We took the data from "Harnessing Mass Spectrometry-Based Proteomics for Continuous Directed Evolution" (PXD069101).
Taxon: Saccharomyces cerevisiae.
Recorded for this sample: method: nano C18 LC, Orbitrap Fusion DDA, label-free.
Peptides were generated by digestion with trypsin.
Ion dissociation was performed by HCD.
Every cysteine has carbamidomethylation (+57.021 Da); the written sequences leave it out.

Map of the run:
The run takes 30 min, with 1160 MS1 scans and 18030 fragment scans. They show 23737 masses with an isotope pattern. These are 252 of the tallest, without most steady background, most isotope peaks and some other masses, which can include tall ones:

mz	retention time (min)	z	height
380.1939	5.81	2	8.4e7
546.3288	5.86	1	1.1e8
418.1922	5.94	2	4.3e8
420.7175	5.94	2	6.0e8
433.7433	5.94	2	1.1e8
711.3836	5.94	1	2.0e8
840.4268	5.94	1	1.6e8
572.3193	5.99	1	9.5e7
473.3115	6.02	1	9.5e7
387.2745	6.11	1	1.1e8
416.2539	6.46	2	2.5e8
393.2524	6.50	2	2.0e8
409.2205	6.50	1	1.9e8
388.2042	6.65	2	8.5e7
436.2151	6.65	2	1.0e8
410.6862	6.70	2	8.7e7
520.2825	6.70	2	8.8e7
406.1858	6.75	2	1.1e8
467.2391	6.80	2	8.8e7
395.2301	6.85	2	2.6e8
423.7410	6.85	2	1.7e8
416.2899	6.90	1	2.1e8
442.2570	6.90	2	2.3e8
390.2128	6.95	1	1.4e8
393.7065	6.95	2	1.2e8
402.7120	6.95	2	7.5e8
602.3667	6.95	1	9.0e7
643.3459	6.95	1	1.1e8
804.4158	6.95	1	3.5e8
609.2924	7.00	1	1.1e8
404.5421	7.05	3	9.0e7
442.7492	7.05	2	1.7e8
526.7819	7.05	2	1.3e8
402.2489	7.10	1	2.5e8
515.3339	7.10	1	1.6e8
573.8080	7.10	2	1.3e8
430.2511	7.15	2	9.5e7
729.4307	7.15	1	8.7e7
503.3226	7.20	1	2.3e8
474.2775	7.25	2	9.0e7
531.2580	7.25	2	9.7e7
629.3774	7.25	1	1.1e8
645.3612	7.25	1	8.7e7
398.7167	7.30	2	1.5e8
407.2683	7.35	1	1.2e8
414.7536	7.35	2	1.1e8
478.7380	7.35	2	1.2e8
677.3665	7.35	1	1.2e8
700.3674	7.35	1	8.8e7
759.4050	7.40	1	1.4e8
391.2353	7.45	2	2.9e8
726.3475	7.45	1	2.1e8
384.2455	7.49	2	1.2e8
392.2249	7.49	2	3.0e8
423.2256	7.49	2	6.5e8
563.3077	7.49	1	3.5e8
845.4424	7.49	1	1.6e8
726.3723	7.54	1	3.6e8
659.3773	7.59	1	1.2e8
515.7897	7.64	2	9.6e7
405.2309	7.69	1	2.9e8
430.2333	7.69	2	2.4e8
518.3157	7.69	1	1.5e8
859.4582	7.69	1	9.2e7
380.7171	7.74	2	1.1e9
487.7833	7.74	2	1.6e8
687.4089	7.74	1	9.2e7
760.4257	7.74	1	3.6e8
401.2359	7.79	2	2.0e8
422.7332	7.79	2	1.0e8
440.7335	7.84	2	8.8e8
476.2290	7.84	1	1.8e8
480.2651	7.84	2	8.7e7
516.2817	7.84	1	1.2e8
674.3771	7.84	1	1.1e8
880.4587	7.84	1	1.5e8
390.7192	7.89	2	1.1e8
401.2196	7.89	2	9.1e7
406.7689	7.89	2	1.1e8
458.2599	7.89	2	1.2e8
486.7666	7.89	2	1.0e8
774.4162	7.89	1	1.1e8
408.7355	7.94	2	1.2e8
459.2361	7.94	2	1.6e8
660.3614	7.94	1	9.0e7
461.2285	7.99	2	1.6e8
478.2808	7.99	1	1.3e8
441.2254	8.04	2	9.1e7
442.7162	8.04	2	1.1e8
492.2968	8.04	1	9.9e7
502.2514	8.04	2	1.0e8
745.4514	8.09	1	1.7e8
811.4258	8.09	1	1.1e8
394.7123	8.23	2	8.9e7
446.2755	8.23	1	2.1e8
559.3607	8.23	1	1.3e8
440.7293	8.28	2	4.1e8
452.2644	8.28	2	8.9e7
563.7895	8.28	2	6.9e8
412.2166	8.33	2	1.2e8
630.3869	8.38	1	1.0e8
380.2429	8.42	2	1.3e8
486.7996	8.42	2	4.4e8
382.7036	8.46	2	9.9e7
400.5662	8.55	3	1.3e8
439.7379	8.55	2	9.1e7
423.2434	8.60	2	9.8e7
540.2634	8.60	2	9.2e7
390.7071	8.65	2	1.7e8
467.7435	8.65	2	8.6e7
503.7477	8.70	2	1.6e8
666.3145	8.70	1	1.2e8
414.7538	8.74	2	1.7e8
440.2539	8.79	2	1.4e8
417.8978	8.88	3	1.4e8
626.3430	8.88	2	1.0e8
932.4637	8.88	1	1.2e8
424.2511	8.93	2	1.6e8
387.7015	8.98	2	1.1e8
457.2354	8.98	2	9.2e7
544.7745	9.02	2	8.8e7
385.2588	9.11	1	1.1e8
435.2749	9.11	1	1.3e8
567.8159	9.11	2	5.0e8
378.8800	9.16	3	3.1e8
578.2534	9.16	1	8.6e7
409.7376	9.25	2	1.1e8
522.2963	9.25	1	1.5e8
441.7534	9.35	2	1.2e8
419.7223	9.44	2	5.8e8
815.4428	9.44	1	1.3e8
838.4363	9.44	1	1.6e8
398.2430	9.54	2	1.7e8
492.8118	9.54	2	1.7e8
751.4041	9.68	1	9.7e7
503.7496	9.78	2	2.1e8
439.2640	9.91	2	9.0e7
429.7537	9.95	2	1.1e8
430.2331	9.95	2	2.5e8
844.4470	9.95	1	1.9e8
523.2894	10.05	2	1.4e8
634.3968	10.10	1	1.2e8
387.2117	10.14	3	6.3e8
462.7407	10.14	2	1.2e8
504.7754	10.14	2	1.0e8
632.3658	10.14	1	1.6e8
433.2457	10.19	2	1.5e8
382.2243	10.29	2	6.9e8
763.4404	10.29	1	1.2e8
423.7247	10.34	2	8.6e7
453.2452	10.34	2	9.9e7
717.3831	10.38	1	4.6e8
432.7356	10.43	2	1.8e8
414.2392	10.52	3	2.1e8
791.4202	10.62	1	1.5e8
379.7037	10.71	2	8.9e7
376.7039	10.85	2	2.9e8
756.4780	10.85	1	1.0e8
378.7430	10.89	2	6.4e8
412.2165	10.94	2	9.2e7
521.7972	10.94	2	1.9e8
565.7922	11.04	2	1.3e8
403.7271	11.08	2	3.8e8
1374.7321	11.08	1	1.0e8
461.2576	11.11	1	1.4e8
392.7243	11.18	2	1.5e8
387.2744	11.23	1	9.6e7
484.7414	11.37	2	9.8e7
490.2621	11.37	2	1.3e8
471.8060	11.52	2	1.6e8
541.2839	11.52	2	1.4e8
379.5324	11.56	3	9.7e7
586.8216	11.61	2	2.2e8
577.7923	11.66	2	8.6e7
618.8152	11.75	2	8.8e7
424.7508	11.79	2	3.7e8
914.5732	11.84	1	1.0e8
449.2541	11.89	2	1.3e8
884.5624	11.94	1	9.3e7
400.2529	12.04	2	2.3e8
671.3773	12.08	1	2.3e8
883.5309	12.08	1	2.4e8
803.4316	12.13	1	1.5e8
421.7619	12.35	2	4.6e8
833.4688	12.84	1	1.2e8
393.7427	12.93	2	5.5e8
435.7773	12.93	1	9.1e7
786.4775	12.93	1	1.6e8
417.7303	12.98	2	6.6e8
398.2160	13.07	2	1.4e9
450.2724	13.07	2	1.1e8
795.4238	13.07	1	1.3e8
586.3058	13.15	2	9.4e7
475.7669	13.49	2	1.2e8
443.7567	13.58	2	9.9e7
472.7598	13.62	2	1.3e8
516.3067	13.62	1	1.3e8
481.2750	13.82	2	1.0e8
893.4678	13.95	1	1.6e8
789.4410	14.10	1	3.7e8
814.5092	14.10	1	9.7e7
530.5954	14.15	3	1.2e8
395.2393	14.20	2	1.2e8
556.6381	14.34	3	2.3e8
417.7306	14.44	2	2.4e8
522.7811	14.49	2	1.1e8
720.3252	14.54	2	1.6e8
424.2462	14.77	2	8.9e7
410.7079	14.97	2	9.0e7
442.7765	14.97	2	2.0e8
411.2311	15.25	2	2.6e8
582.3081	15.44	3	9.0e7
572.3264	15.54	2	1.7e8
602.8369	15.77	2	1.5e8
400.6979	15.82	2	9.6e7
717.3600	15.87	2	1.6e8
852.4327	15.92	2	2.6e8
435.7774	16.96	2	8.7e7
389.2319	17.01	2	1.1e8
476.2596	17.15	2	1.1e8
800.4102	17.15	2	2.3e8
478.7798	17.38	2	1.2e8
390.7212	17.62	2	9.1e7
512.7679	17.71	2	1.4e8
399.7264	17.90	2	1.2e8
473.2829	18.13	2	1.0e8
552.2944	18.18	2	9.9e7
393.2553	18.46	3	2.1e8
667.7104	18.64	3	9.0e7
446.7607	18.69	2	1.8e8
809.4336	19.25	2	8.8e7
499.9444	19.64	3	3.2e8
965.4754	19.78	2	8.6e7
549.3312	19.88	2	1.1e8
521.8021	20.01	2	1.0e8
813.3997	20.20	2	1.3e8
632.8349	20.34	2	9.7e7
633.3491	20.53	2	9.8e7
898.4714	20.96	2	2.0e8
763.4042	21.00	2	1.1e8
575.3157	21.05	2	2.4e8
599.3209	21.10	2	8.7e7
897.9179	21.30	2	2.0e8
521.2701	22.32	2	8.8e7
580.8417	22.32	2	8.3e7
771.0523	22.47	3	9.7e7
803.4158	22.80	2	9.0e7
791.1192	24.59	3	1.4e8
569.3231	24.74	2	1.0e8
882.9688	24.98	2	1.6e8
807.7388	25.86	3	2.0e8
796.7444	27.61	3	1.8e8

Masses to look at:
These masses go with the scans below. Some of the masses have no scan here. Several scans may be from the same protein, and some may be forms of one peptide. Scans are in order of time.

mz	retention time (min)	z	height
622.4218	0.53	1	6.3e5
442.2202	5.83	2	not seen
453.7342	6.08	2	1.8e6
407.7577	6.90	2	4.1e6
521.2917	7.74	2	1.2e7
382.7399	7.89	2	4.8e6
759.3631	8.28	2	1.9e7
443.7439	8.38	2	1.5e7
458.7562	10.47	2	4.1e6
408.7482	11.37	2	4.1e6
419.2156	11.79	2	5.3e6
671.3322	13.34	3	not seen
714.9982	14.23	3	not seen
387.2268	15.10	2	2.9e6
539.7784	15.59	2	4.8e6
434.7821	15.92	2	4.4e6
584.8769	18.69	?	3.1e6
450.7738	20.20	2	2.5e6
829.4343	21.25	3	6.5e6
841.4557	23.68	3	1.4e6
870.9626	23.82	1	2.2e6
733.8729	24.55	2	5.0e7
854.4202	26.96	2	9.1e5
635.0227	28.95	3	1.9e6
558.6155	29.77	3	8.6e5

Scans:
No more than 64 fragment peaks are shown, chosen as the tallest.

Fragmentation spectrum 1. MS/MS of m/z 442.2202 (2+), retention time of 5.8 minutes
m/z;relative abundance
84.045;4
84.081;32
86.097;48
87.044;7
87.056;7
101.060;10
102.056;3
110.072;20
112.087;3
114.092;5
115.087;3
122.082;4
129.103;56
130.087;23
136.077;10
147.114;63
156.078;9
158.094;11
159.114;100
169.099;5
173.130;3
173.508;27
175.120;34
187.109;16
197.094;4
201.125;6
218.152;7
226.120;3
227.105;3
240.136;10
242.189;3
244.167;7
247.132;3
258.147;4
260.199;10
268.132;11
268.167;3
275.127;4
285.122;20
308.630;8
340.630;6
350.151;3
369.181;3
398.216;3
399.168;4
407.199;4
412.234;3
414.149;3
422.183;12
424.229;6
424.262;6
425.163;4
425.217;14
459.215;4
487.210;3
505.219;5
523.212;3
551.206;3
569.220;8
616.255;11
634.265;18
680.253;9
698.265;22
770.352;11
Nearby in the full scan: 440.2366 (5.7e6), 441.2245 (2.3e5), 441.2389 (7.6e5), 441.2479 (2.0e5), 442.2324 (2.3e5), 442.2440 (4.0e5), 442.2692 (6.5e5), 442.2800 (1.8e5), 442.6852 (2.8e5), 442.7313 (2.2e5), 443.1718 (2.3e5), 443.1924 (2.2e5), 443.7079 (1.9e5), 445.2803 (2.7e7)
Peak labels: y1 = 147.114, y3 = 412.234, y6 = 770.352, y1-18 = 129.103, y1-17 = 130.087, y2-17 = 258.147, immonium E-18 = 84.045, immonium K-17 = 84.081, immonium L/I = 86.097, immonium N = 87.056, immonium E = 102.056, immonium H = 110.072
Hits:
#1 INEDHQK (prob. 85%)

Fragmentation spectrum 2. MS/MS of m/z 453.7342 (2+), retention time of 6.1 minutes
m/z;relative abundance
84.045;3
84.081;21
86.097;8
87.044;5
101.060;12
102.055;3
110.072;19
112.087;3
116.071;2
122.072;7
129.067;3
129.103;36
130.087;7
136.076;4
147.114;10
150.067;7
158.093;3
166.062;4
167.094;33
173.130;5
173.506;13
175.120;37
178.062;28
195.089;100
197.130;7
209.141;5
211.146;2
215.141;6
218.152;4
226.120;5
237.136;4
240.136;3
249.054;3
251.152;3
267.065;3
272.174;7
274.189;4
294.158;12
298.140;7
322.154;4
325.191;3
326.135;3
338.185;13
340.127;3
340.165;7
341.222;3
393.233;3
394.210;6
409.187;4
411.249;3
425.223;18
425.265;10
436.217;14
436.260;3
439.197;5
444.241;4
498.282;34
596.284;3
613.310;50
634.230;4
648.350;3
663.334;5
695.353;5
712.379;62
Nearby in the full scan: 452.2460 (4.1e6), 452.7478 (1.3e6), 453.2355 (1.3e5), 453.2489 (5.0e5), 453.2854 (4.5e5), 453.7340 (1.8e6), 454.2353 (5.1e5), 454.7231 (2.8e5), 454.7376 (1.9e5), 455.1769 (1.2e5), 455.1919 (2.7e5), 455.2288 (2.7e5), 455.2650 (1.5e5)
Peak labels: y1 = 175.120, y2 = 274.189, y3 = 411.249, y4 = 498.282, y5 = 613.310, y6 = 712.379, y7^2 = 425.223, b2 = 195.089, b3 = 294.158, b4 = 409.187, y1-17 = 158.093, y5-17 = 596.284, y6-17 = 695.353, a2 = 167.094, int HV-28 = 209.141, int HV = 237.136, int DSH = 340.127, int HVDS = 439.197, immonium H = 110.072, immonium R-17 = 112.087
Hits:
#1 GHVDSHVR (prob. 99%)

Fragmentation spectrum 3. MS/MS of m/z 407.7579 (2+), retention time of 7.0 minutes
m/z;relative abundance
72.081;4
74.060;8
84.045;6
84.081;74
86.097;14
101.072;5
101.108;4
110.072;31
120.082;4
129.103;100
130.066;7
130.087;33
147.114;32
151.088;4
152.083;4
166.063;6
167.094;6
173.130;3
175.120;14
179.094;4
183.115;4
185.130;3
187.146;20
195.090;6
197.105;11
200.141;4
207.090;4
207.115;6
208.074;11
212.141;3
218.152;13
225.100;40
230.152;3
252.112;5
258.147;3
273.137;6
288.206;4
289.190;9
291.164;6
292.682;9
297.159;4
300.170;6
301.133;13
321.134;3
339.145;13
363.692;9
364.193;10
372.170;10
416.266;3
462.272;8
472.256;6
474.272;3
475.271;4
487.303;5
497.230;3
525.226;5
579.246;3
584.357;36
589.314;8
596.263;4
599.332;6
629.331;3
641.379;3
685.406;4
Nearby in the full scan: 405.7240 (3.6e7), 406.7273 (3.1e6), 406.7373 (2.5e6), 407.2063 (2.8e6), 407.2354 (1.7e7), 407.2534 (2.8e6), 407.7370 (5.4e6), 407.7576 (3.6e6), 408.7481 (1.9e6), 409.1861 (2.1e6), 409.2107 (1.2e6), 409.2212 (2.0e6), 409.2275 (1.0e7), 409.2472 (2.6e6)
Peak labels: y1 = 175.120, y2 = 288.206, y3 = 416.266, y4 = 487.303, y5 = 584.357, y5^2 = 292.682, y6 = 685.406, b2 = 230.152, b2-18 = 212.141, a1 = 101.108, immonium T = 74.060, immonium Q-17 = 84.045, immonium K-17 = 84.081, immonium L/I = 86.097, immonium Q = 101.072
Hits:
#1 KTPAQLR via the M+1 peak (prob. 90%)

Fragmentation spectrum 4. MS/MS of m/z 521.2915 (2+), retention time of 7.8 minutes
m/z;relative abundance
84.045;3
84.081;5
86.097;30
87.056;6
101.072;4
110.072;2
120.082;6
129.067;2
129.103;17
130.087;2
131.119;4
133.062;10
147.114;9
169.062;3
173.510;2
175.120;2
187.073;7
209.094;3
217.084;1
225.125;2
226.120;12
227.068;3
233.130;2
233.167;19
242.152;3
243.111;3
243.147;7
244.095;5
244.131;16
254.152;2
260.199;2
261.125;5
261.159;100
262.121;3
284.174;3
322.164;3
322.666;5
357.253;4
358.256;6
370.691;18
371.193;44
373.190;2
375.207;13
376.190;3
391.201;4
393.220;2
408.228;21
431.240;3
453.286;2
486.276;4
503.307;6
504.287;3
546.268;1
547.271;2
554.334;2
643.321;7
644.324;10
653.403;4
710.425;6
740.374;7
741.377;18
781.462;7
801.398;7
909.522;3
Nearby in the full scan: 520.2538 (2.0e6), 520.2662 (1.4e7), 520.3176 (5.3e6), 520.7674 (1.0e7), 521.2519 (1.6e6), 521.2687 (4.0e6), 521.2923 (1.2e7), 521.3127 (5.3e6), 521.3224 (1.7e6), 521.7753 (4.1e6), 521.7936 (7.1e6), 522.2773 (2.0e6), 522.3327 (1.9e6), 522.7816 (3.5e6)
Peak labels: -
Hits: unidentified

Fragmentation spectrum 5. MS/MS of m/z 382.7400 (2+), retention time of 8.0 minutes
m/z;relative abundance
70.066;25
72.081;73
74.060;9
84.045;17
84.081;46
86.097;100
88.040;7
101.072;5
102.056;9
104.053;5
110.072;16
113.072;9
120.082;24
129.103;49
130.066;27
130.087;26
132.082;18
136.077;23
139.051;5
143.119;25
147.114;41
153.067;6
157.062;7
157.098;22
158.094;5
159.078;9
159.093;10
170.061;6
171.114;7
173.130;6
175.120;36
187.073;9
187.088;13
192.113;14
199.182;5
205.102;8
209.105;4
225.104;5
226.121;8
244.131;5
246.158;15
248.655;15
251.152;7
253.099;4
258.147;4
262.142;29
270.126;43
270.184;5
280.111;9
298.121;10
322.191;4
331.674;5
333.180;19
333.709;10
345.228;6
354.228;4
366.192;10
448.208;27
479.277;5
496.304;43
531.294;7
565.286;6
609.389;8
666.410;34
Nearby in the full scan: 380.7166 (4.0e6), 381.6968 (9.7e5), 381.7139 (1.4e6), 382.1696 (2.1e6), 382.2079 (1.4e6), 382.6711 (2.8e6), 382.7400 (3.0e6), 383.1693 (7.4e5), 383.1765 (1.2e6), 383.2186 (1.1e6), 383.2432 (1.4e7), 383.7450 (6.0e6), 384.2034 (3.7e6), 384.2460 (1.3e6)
Peak labels: y1 = 147.114, y1-18 = 129.103, y1-17 = 130.087, int VGI = 270.184, immonium V = 72.081, immonium K-17 = 84.081, immonium L/I = 86.097, immonium Y = 136.077
Hits:
#1 KYGVGIK (prob. 60%)

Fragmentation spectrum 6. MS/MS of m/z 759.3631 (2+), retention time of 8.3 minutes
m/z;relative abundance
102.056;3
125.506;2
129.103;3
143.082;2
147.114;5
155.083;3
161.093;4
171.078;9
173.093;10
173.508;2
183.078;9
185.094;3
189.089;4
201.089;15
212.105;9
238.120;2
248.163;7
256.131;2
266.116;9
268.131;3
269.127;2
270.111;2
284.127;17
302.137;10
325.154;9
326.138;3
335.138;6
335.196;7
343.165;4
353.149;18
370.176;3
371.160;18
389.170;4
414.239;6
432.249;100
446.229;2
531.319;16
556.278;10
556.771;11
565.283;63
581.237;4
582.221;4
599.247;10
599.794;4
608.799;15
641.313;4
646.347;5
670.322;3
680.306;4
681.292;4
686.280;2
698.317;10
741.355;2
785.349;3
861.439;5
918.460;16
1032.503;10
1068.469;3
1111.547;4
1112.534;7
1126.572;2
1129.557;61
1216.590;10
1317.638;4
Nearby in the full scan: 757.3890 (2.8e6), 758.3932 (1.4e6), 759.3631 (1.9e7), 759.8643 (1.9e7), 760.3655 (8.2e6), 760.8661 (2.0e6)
Peak labels: y1 = 147.114, y2 = 248.163, y3 = 335.196, y4 = 432.249, y5 = 531.319, y6 = 646.347, y8 = 861.439, y9 = 918.460, y10 = 1032.503, y11 = 1129.557, y11^2 = 565.283, y12 = 1216.590, y12^2 = 608.799, y13 = 1317.638, b2 = 201.089, b3 = 302.137, b4 = 389.170, y1-18 = 129.103, y4-18 = 414.239, y11-18 = 1111.547, y11-17 = 1112.534, y11-18^2 = 556.278, y11-17^2 = 556.771, y12-18^2 = 599.794, b2-18 = 183.078, b3-18 = 284.127, b4-18 = 371.160, b11-18 = 1068.469, a1 = 102.056, a2 = 173.093, int TS-28 = 161.093, int TS-18 = 171.078, int SP = 185.094, int TS = 189.089, int PN = 212.105, int PNG = 269.127, int PNGT = 370.176, int PNGTND = 599.247
Hits:
#1 EATSPNGTNDVPSTK (prob. 99%)

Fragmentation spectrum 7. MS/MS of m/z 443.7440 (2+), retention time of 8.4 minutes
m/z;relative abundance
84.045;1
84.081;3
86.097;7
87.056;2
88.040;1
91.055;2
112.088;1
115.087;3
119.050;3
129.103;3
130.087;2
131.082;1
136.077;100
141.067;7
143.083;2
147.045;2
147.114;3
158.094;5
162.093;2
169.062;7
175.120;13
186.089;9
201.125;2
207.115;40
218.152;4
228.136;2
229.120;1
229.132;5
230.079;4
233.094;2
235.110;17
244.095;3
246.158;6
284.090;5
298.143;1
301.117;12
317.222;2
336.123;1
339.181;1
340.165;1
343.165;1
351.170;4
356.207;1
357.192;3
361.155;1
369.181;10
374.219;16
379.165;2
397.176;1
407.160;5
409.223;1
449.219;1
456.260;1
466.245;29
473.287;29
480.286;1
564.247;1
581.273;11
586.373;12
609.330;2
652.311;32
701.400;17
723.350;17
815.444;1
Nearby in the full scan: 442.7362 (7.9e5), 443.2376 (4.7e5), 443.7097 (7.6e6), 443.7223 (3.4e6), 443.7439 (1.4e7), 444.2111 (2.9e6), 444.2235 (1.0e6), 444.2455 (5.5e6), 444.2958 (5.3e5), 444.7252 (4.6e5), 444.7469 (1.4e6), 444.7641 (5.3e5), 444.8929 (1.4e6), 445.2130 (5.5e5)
Peak labels: y1 = 175.120, y2 = 246.158, y3 = 374.219, y4 = 473.287, y5 = 586.373, y6 = 701.400, y7 = 815.444, b2 = 186.089, b3 = 301.117, y2-17 = 229.132, y3-18 = 356.207, y3-17 = 357.192, y4-17 = 456.260, b2-17 = 169.062, b3-17 = 284.090, b4-17 = 397.176, a2 = 158.094, int NDL = 343.165, immonium Q-17 = 84.045, immonium L/I = 86.097, immonium N = 87.056, immonium D = 88.040, immonium R-17 = 112.088
Hits:
#1 ANDLVQAR (prob. 99%)

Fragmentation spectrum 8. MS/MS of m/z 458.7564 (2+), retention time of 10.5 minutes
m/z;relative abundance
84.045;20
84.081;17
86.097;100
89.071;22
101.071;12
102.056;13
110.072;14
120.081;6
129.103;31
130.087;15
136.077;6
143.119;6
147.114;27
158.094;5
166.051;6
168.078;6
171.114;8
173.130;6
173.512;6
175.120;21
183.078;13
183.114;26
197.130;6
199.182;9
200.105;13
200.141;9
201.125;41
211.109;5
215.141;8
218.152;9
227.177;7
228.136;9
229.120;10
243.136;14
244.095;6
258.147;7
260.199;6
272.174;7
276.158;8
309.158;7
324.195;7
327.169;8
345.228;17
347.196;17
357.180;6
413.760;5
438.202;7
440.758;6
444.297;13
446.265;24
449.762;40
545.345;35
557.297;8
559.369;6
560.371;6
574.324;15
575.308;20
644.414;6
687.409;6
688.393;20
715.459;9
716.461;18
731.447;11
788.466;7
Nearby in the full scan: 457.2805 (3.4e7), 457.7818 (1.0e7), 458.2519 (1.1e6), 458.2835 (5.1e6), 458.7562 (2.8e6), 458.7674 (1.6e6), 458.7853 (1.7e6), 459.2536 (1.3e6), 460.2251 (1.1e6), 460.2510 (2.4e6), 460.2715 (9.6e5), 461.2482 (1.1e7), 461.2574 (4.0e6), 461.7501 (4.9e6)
Peak labels: y1 = 147.114, y2 = 276.158, y3 = 347.196, y4 = 446.265, y5 = 575.308, y6 = 688.393, b2 = 229.120, y1-18 = 129.103, y1-17 = 130.087, y2-18 = 258.147, y5-18 = 557.297, b2-18 = 211.109, b3-18 = 324.195, a1 = 102.056, a2 = 201.125, immonium E-18 = 84.045, immonium K-17 = 84.081, immonium L/I = 86.097
Hits:
#1 EVLEVAEK (prob. 99%)
Likely co-fragmented peptide: QGSVTVGLR/2 at m/z 458.77, with y1 = 175.120, y3 = 345.228, y4 = 444.297, y5 = 545.345, y6 = 644.414, y7 = 731.447, y8 = 788.466

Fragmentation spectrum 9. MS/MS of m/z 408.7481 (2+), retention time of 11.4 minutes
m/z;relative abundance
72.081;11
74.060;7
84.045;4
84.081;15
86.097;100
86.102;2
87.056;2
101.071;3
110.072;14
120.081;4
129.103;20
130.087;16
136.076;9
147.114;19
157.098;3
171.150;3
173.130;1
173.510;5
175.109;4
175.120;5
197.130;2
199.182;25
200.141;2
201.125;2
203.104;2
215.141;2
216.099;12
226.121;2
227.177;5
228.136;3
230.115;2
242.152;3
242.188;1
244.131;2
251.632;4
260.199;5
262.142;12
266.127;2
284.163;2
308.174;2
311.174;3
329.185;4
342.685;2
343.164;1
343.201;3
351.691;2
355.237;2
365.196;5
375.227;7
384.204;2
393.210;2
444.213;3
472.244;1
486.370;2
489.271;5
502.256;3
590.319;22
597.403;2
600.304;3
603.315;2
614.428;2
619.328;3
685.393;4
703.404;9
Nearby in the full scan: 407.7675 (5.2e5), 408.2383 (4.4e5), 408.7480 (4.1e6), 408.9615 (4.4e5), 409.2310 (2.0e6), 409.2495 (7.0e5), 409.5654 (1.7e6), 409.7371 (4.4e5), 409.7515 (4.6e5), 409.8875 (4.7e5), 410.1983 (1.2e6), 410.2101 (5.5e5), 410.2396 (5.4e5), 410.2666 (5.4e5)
Peak labels: y1 = 147.114, y2 = 262.142, y3 = 375.227, y4 = 489.271, y5 = 590.319, y6 = 703.404, b2 = 227.177, y1-18 = 129.103, y1-17 = 130.087, y2-18 = 244.131, y4-17 = 472.244, y6-18 = 685.393, y6-18^2 = 343.201, a2 = 199.182, int LT-18 = 197.130, int NL-28 = 200.141, int LT = 215.141, int TN = 216.099, int NL = 228.136, int LTN-18 = 311.174, int LTN = 329.185, int NLD = 343.164, int TNLD = 444.213, immonium T = 74.060, immonium K-17 = 84.081, immonium L/I = 86.097, immonium N = 87.056
Hits:
#1 LLTNLDK (prob. 90%)

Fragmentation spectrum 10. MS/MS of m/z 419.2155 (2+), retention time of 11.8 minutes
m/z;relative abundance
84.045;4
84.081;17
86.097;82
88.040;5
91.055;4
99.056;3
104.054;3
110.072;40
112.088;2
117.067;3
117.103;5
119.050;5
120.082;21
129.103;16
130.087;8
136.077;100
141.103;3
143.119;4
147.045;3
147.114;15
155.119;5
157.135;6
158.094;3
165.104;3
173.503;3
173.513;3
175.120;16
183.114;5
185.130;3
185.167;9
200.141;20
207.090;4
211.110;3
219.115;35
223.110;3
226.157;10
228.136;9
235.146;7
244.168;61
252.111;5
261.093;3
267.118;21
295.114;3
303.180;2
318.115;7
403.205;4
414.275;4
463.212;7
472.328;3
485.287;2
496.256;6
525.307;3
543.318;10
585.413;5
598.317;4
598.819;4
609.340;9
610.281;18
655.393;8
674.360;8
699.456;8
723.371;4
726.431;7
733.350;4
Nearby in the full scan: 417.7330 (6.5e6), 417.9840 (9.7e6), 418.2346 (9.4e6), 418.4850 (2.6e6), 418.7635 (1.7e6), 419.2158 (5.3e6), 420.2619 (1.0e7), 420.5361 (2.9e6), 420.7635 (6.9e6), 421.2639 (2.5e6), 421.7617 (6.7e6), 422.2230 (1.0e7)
Peak labels: y1 = 147.114, y2 = 244.168, y4 = 414.275, y5 = 543.318, y6 = 674.360, b2 = 295.114, y1-18 = 129.103, y1-17 = 130.087, y2-18 = 226.157, y5-18 = 525.307, a2 = 267.118, int ME = 261.093, int MEG = 318.115, immonium E-18 = 84.045, immonium K-17 = 84.081, immonium L/I = 86.097, immonium M = 104.054, immonium Y = 136.077
Hits:
#1 YMEGIPK (prob. 99%)

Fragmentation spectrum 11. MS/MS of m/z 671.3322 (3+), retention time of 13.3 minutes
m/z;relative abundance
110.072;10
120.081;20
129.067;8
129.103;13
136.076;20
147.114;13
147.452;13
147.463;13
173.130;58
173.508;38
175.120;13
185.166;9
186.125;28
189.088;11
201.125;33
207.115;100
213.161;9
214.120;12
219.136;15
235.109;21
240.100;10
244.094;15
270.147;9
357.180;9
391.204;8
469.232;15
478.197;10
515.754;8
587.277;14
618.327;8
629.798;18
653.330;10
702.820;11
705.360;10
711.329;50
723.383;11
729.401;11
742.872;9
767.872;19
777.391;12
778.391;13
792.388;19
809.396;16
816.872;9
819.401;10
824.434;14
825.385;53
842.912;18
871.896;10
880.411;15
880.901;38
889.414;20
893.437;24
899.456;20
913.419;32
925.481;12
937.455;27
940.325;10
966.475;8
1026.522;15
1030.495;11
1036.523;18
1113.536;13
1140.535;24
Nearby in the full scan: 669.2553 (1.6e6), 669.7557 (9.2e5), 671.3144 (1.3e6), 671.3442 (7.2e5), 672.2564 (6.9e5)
Peak labels: y1 = 147.114, y10 = 913.419, y12 = 1113.536, b8 = 899.456, y1-18 = 129.103, y2-17 = 201.125, b2-18 = 240.100, b18-17^2 = 889.414, immonium H = 110.072
Hits:
#1 EQNSEIVVSIGGGSAHDNAK (prob. 60%)

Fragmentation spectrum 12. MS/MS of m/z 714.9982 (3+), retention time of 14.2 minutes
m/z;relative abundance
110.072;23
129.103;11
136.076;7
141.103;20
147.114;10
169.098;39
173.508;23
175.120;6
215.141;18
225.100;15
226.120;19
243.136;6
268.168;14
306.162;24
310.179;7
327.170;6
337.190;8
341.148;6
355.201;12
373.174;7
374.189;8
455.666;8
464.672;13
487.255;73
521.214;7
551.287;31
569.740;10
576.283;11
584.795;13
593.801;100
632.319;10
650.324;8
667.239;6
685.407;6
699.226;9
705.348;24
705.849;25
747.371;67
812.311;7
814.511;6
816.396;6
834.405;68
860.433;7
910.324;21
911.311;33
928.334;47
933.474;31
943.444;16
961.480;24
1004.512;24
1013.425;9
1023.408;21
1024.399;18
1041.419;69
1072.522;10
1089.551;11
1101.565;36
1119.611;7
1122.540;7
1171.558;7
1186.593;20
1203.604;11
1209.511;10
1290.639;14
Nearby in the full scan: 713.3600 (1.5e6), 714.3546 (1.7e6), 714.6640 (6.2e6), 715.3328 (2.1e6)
Peak labels: -
Hits: unidentified
Part of the spectrum fits: QTHSDDEDLPAVSPYPNEK/3 at m/z 714.66, with y1 = 147.114, y6 = 747.371, y7 = 834.405, b8 = 928.334, y8 = 933.474, y9 = 1004.512, b9 = 1041.419

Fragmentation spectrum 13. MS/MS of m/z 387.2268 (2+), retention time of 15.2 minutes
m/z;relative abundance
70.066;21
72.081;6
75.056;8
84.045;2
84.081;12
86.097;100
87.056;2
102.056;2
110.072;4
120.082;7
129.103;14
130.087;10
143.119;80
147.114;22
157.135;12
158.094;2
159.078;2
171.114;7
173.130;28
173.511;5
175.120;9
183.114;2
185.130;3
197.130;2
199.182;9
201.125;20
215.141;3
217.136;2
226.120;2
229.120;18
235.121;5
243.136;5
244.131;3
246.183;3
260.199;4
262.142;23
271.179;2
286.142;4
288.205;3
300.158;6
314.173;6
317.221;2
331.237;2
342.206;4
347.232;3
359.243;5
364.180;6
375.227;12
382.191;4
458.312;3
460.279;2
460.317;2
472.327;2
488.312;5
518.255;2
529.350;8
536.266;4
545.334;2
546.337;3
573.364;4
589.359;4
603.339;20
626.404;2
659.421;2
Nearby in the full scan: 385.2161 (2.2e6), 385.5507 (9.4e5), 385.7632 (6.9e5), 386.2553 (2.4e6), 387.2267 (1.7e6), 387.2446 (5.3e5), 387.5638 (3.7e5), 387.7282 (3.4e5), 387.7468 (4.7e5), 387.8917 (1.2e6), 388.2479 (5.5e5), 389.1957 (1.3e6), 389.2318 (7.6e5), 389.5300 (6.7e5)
Peak labels: y1 = 147.114, y2 = 262.142, y3 = 375.227, y4 = 488.312, y5 = 603.339, b2 = 171.114, b3 = 286.142, y1-18 = 129.103, y1-17 = 130.087, y2-18 = 244.131, a2 = 143.119, int ID-28 = 201.125, int ID = 229.120, int IDL = 342.206, immonium K-17 = 84.081, immonium L/I = 86.097
Hits:
#1 GIDLLDK (prob. 98%)

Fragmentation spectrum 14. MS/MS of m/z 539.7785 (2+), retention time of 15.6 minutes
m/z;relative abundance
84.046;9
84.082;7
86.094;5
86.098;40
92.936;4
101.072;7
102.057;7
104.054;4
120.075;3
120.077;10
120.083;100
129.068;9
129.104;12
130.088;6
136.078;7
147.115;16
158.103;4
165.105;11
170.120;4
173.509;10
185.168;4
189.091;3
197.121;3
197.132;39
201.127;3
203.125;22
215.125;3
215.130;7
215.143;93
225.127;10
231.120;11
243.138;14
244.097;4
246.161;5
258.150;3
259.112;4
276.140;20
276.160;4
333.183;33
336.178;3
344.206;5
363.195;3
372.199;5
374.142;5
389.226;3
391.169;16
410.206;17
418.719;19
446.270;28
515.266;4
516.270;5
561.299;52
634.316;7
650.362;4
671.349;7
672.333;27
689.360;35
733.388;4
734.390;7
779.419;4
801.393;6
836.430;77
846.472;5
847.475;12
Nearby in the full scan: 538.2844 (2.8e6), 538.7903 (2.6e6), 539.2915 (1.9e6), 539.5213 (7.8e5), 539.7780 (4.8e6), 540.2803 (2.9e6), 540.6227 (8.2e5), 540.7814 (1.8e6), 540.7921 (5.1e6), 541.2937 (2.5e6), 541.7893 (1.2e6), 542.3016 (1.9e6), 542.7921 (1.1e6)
Peak labels: y1 = 147.115, y2 = 276.160, y3 = 333.183, y4 = 446.270, y5 = 561.299, y6 = 689.360, y7 = 836.430, y7^2 = 418.719, b2 = 243.138, y1-18 = 129.104, y1-17 = 130.088, y2-18 = 258.150, y4-17^2 = 215.125, y6-18 = 671.349, y6-17 = 672.333, y6-18^2 = 336.178, y7-17^2 = 410.206, b2-18 = 225.127, b3-18 = 372.199, a1 = 102.057, a2 = 215.143, int QD = 244.097, int FQ = 276.140, int IFQ = 389.226, int FQD = 391.169, immonium E-18 = 84.046, immonium K-17 = 84.082, immonium L/I = 86.098, immonium Q = 101.072, immonium F = 120.083
Hits:
#1 EIFQDIGEK (prob. 99%)

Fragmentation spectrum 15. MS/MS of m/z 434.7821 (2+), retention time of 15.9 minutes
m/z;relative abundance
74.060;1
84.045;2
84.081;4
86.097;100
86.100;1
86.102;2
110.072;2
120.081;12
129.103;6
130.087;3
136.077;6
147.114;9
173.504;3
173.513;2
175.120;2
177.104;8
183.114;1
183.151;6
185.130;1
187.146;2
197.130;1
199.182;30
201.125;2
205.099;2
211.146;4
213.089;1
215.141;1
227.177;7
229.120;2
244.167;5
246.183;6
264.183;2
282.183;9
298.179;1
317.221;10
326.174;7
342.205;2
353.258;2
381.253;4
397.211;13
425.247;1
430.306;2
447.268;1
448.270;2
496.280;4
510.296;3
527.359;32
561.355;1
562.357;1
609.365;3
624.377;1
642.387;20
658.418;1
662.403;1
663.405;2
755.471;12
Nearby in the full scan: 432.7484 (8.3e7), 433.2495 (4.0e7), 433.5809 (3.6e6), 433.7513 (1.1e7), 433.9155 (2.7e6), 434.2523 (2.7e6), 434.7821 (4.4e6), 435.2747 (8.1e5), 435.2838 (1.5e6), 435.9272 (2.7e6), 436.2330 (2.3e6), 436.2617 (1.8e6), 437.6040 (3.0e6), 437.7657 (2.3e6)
Peak labels: y1 = 147.114, y2 = 246.183, y3 = 317.221, y4 = 430.306, y5 = 527.359, y5^2 = 264.183, y6 = 642.387, y7 = 755.471, b2 = 227.177, b3 = 342.205, y1-18 = 129.103, y1-17 = 130.087, y6-18 = 624.377, a2 = 199.182, int PI-28 = 183.151, int IA = 185.130, int LD-28 = 201.125, int PI = 211.146, int DP = 213.089, int LD = 229.120, int PIA = 282.183, int LDP = 326.174, int PIAV = 381.253, int DPIA = 397.211, immonium K-17 = 84.081, immonium L/I = 86.097
Hits:
#1 ILDPIAVK (prob. 99%)

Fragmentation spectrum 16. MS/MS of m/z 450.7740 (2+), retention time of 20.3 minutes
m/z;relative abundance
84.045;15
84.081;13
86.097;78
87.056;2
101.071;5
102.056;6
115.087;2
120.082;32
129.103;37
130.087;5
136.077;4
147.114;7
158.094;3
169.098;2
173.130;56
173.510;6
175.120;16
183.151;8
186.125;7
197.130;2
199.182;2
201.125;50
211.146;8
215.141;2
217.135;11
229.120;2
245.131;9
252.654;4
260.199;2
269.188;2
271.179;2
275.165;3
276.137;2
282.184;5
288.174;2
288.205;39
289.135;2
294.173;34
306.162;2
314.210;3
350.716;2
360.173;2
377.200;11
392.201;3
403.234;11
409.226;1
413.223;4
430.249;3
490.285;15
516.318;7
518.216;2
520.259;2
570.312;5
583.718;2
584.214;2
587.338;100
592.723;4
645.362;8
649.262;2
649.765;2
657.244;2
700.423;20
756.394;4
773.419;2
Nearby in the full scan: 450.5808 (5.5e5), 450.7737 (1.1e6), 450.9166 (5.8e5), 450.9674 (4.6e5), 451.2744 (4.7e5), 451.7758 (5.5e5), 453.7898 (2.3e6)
Peak labels: y1 = 175.120, y2 = 306.162, y3 = 377.200, y4 = 490.285, y5 = 587.338, y5^2 = 294.173, y6 = 700.423, y6^2 = 350.716, b2 = 201.125, b3 = 314.210, y1-17 = 158.094, y2-17 = 289.135, y3-17 = 360.173, y5-17 = 570.312, a2 = 173.130, int LP-28 = 183.151, int LP = 211.146, int PLA = 282.184, int PLAM = 413.223, immonium L/I = 86.097
Hits:
#1 SLLPLAMR (prob. 99%)

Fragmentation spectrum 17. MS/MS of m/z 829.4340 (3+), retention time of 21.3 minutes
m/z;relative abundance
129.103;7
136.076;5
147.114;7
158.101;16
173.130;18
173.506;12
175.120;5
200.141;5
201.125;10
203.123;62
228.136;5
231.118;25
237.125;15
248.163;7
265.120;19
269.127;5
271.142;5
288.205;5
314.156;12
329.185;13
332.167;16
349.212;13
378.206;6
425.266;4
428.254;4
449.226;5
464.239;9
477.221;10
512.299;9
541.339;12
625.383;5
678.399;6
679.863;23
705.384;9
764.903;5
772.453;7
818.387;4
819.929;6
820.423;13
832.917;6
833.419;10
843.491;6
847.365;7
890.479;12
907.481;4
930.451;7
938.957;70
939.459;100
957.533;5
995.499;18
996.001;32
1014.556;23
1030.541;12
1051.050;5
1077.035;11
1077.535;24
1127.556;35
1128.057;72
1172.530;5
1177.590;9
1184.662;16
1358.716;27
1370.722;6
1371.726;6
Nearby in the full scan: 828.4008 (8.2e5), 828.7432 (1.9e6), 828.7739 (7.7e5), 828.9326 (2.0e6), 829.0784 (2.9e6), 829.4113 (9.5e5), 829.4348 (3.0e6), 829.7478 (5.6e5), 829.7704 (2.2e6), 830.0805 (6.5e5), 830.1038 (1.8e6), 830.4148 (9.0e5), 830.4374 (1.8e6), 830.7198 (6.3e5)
Peak labels: y1 = 147.114, y5 = 541.339, y6 = 678.399, y8 = 890.479, y13 = 1358.716, y13^2 = 679.863, y18^2 = 907.481, b2 = 201.125, b3 = 329.185, b4 = 428.254, y1-18 = 129.103, a2 = 173.130
Hits:
#1 TVQVNMGELGVPNGSLPDHPPTVK (prob. 90%)
Likely co-fragmented peptide: MVTYLPDEDRYAPIDQIDTTK/3 at m/z 828.74, with b2 = 231.118, y2 = 248.163, b3 = 332.167, y3 = 349.212, y4 = 464.239, y6 = 705.384

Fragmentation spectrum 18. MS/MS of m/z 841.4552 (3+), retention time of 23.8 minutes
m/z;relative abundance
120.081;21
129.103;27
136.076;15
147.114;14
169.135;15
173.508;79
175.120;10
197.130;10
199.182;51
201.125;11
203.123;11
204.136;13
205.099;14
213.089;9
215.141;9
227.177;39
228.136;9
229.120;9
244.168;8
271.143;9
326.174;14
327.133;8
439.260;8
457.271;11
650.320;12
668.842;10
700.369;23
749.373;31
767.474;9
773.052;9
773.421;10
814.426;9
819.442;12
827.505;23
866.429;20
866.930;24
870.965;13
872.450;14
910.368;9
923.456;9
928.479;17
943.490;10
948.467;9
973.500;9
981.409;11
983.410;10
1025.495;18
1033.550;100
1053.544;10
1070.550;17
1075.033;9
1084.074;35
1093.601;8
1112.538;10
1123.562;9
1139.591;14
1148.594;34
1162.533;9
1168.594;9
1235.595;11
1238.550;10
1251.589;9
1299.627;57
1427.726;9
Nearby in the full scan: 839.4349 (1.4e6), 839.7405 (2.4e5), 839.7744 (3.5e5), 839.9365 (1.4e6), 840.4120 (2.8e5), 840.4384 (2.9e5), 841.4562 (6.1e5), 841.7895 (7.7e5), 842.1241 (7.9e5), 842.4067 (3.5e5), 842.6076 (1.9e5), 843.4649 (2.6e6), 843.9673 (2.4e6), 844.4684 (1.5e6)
Peak labels: y1 = 175.120, y7 = 773.421, y9 = 973.500, y12 = 1299.627, y12^2 = 650.320, y13 = 1427.726, y15^2 = 814.426, y16^2 = 870.965, y17^2 = 928.479, y19^2 = 1033.550, y20^2 = 1084.074, y21^2 = 1148.594, b2 = 227.177, b4 = 457.271, y21-18^2 = 1139.591, b4-18 = 439.260, a2 = 199.182, int PID = 326.174, int PND = 327.133
Hits:
#1 LLETPIDLSLKPNDAEAEAEVVR (prob. 99%)

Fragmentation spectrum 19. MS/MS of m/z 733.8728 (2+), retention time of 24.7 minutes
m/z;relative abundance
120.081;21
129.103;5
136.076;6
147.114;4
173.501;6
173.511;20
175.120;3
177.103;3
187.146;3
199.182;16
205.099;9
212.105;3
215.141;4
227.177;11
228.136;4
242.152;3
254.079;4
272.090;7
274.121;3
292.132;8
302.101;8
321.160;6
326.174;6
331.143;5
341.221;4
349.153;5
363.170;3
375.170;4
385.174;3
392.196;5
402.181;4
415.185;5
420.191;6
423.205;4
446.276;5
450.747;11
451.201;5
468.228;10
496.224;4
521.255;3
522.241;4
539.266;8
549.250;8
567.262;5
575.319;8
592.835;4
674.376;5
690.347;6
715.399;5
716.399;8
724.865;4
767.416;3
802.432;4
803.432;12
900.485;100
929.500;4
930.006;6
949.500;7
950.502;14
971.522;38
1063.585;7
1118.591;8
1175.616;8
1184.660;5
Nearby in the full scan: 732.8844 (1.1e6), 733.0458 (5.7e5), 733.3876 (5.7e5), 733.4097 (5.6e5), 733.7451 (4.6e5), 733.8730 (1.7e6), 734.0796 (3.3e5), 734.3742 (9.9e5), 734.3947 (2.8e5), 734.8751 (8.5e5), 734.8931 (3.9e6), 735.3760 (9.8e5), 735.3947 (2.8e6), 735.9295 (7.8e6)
Peak labels: y1 = 175.120, y4 = 446.276, y5 = 575.319, y6 = 690.347, y7 = 803.432, y8 = 900.485, y8^2 = 450.747, y9 = 971.522, y10 = 1118.591, y11 = 1175.616, b2 = 205.099, b3 = 292.132, b4 = 349.153, b5 = 496.224, b6 = 567.262, b3-18 = 274.121, b4-18 = 331.143, b6-18 = 549.250, a2 = 177.103, a4 = 321.160, a5 = 468.228, a6 = 539.266, prec-18^2 = 724.865, int PLD = 326.174, int SGFA = 363.170, immonium F = 120.081
Hits:
#1 FGSGFAPLDEALSR (prob. 99%)

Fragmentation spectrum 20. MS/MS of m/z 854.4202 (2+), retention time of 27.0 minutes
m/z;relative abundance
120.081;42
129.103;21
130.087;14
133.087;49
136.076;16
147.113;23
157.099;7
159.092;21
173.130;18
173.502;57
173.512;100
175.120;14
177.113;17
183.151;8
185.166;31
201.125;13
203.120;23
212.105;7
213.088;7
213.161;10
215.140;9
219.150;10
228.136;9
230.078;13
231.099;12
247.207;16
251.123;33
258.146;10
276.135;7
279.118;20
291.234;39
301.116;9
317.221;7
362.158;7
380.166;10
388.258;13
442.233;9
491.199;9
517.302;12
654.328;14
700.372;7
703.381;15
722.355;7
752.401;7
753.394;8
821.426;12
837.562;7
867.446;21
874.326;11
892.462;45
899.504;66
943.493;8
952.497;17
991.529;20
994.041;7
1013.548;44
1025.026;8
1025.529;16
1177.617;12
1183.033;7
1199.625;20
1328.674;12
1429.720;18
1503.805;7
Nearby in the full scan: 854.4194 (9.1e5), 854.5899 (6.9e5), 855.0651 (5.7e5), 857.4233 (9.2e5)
Peak labels: y1 = 147.113, y3 = 317.221, y4 = 388.258, y5 = 517.302, y6 = 703.381, y8 = 899.504, y9 = 1013.548, y10 = 1199.625, y11 = 1328.674, y12 = 1429.720, b2 = 279.118, b3 = 380.166, y1-18 = 129.103, y1-17 = 130.087, b3-18 = 362.158, b4-18 = 491.199, a2 = 251.123, int PVWEAA = 654.328, immonium F = 120.081, immonium W = 159.092
Hits:
#1 FMTEWNPVWEAAVK (prob. 99%)

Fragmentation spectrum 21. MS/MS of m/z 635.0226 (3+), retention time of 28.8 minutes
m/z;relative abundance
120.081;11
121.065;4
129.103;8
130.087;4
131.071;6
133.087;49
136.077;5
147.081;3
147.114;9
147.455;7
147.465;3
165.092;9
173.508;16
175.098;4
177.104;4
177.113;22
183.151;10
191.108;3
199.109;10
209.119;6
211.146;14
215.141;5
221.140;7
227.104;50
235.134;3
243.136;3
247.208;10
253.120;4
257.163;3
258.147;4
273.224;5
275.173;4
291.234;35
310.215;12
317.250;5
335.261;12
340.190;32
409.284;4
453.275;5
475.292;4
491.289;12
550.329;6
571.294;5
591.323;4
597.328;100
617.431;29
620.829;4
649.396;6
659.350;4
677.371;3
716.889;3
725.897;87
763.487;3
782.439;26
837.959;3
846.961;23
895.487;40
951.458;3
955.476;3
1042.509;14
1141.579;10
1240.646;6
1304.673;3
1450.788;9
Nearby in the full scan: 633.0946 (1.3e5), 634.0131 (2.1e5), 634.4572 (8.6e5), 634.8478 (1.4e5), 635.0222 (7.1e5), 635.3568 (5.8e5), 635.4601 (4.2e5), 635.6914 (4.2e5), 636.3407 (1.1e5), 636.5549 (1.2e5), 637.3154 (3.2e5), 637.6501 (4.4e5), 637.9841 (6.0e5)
Peak labels: -
Hits: not identified

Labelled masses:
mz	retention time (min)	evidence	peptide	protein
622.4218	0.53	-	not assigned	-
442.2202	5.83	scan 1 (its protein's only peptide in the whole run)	INEDHQK	MDN1 (rests on one peptide)
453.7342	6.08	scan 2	GHVDSHVR	GPD1
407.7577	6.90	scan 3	KTPAQLR via the M+1 peak	MET3
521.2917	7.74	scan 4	not assigned	-
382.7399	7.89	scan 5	KYGVGIK (uncertain)	IDP1, if the peptide is right
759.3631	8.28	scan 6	EATSPNGTNDVPSTK	HIS3
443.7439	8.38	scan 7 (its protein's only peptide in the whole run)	ANDLVQAR	RPS14B (rests on one peptide)
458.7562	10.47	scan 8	EVLEVAEK	DOT5
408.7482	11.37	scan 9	LLTNLDK	ACO2
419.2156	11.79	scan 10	YMEGIPK	CDC28
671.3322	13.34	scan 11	EQNSEIVVSIGGGSAHDNAK (uncertain)	ADH4, if the peptide is right
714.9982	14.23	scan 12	not assigned	-
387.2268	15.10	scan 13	GIDLLDK	CDC28
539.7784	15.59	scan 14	EIFQDIGEK	YPT52
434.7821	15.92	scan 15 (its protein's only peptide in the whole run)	ILDPIAVK	SNO1 (rests on one peptide)
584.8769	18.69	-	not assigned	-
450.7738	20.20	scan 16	SLLPLAMR	MET3
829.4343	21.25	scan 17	TVQVNMGELGVPNGSLPDHPPTVK	EHT1
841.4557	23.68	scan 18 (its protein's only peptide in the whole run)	LLETPIDLSLKPNDAEAEAEVVR	PDC5 (rests on one peptide)
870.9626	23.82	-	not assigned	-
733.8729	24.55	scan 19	FGSGFAPLDEALSR	HIS3
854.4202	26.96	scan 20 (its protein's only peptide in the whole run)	FMTEWNPVWEAAVK	SPT16 (rests on one peptide)
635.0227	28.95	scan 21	not assigned	-
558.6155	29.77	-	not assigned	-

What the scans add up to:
- Scans 3 and 16: 2 peptides of Sulfate adenylyltransferase (MET3, P08536). These scans cover residues 174-180 and 257-264 of its 511 residues.
- Scans 6 and 19: 2 peptides of Imidazoleglycerol-phosphate dehydratase (HIS3, P06633). These scans cover residues 117-130 and 202-216 of its 220 residues.
- Scans 10 and 13: 2 peptides of Cyclin-dependent kinase 1 (CDC28, P00546). These scans cover residues 98-104 and 268-274 of its 298 residues.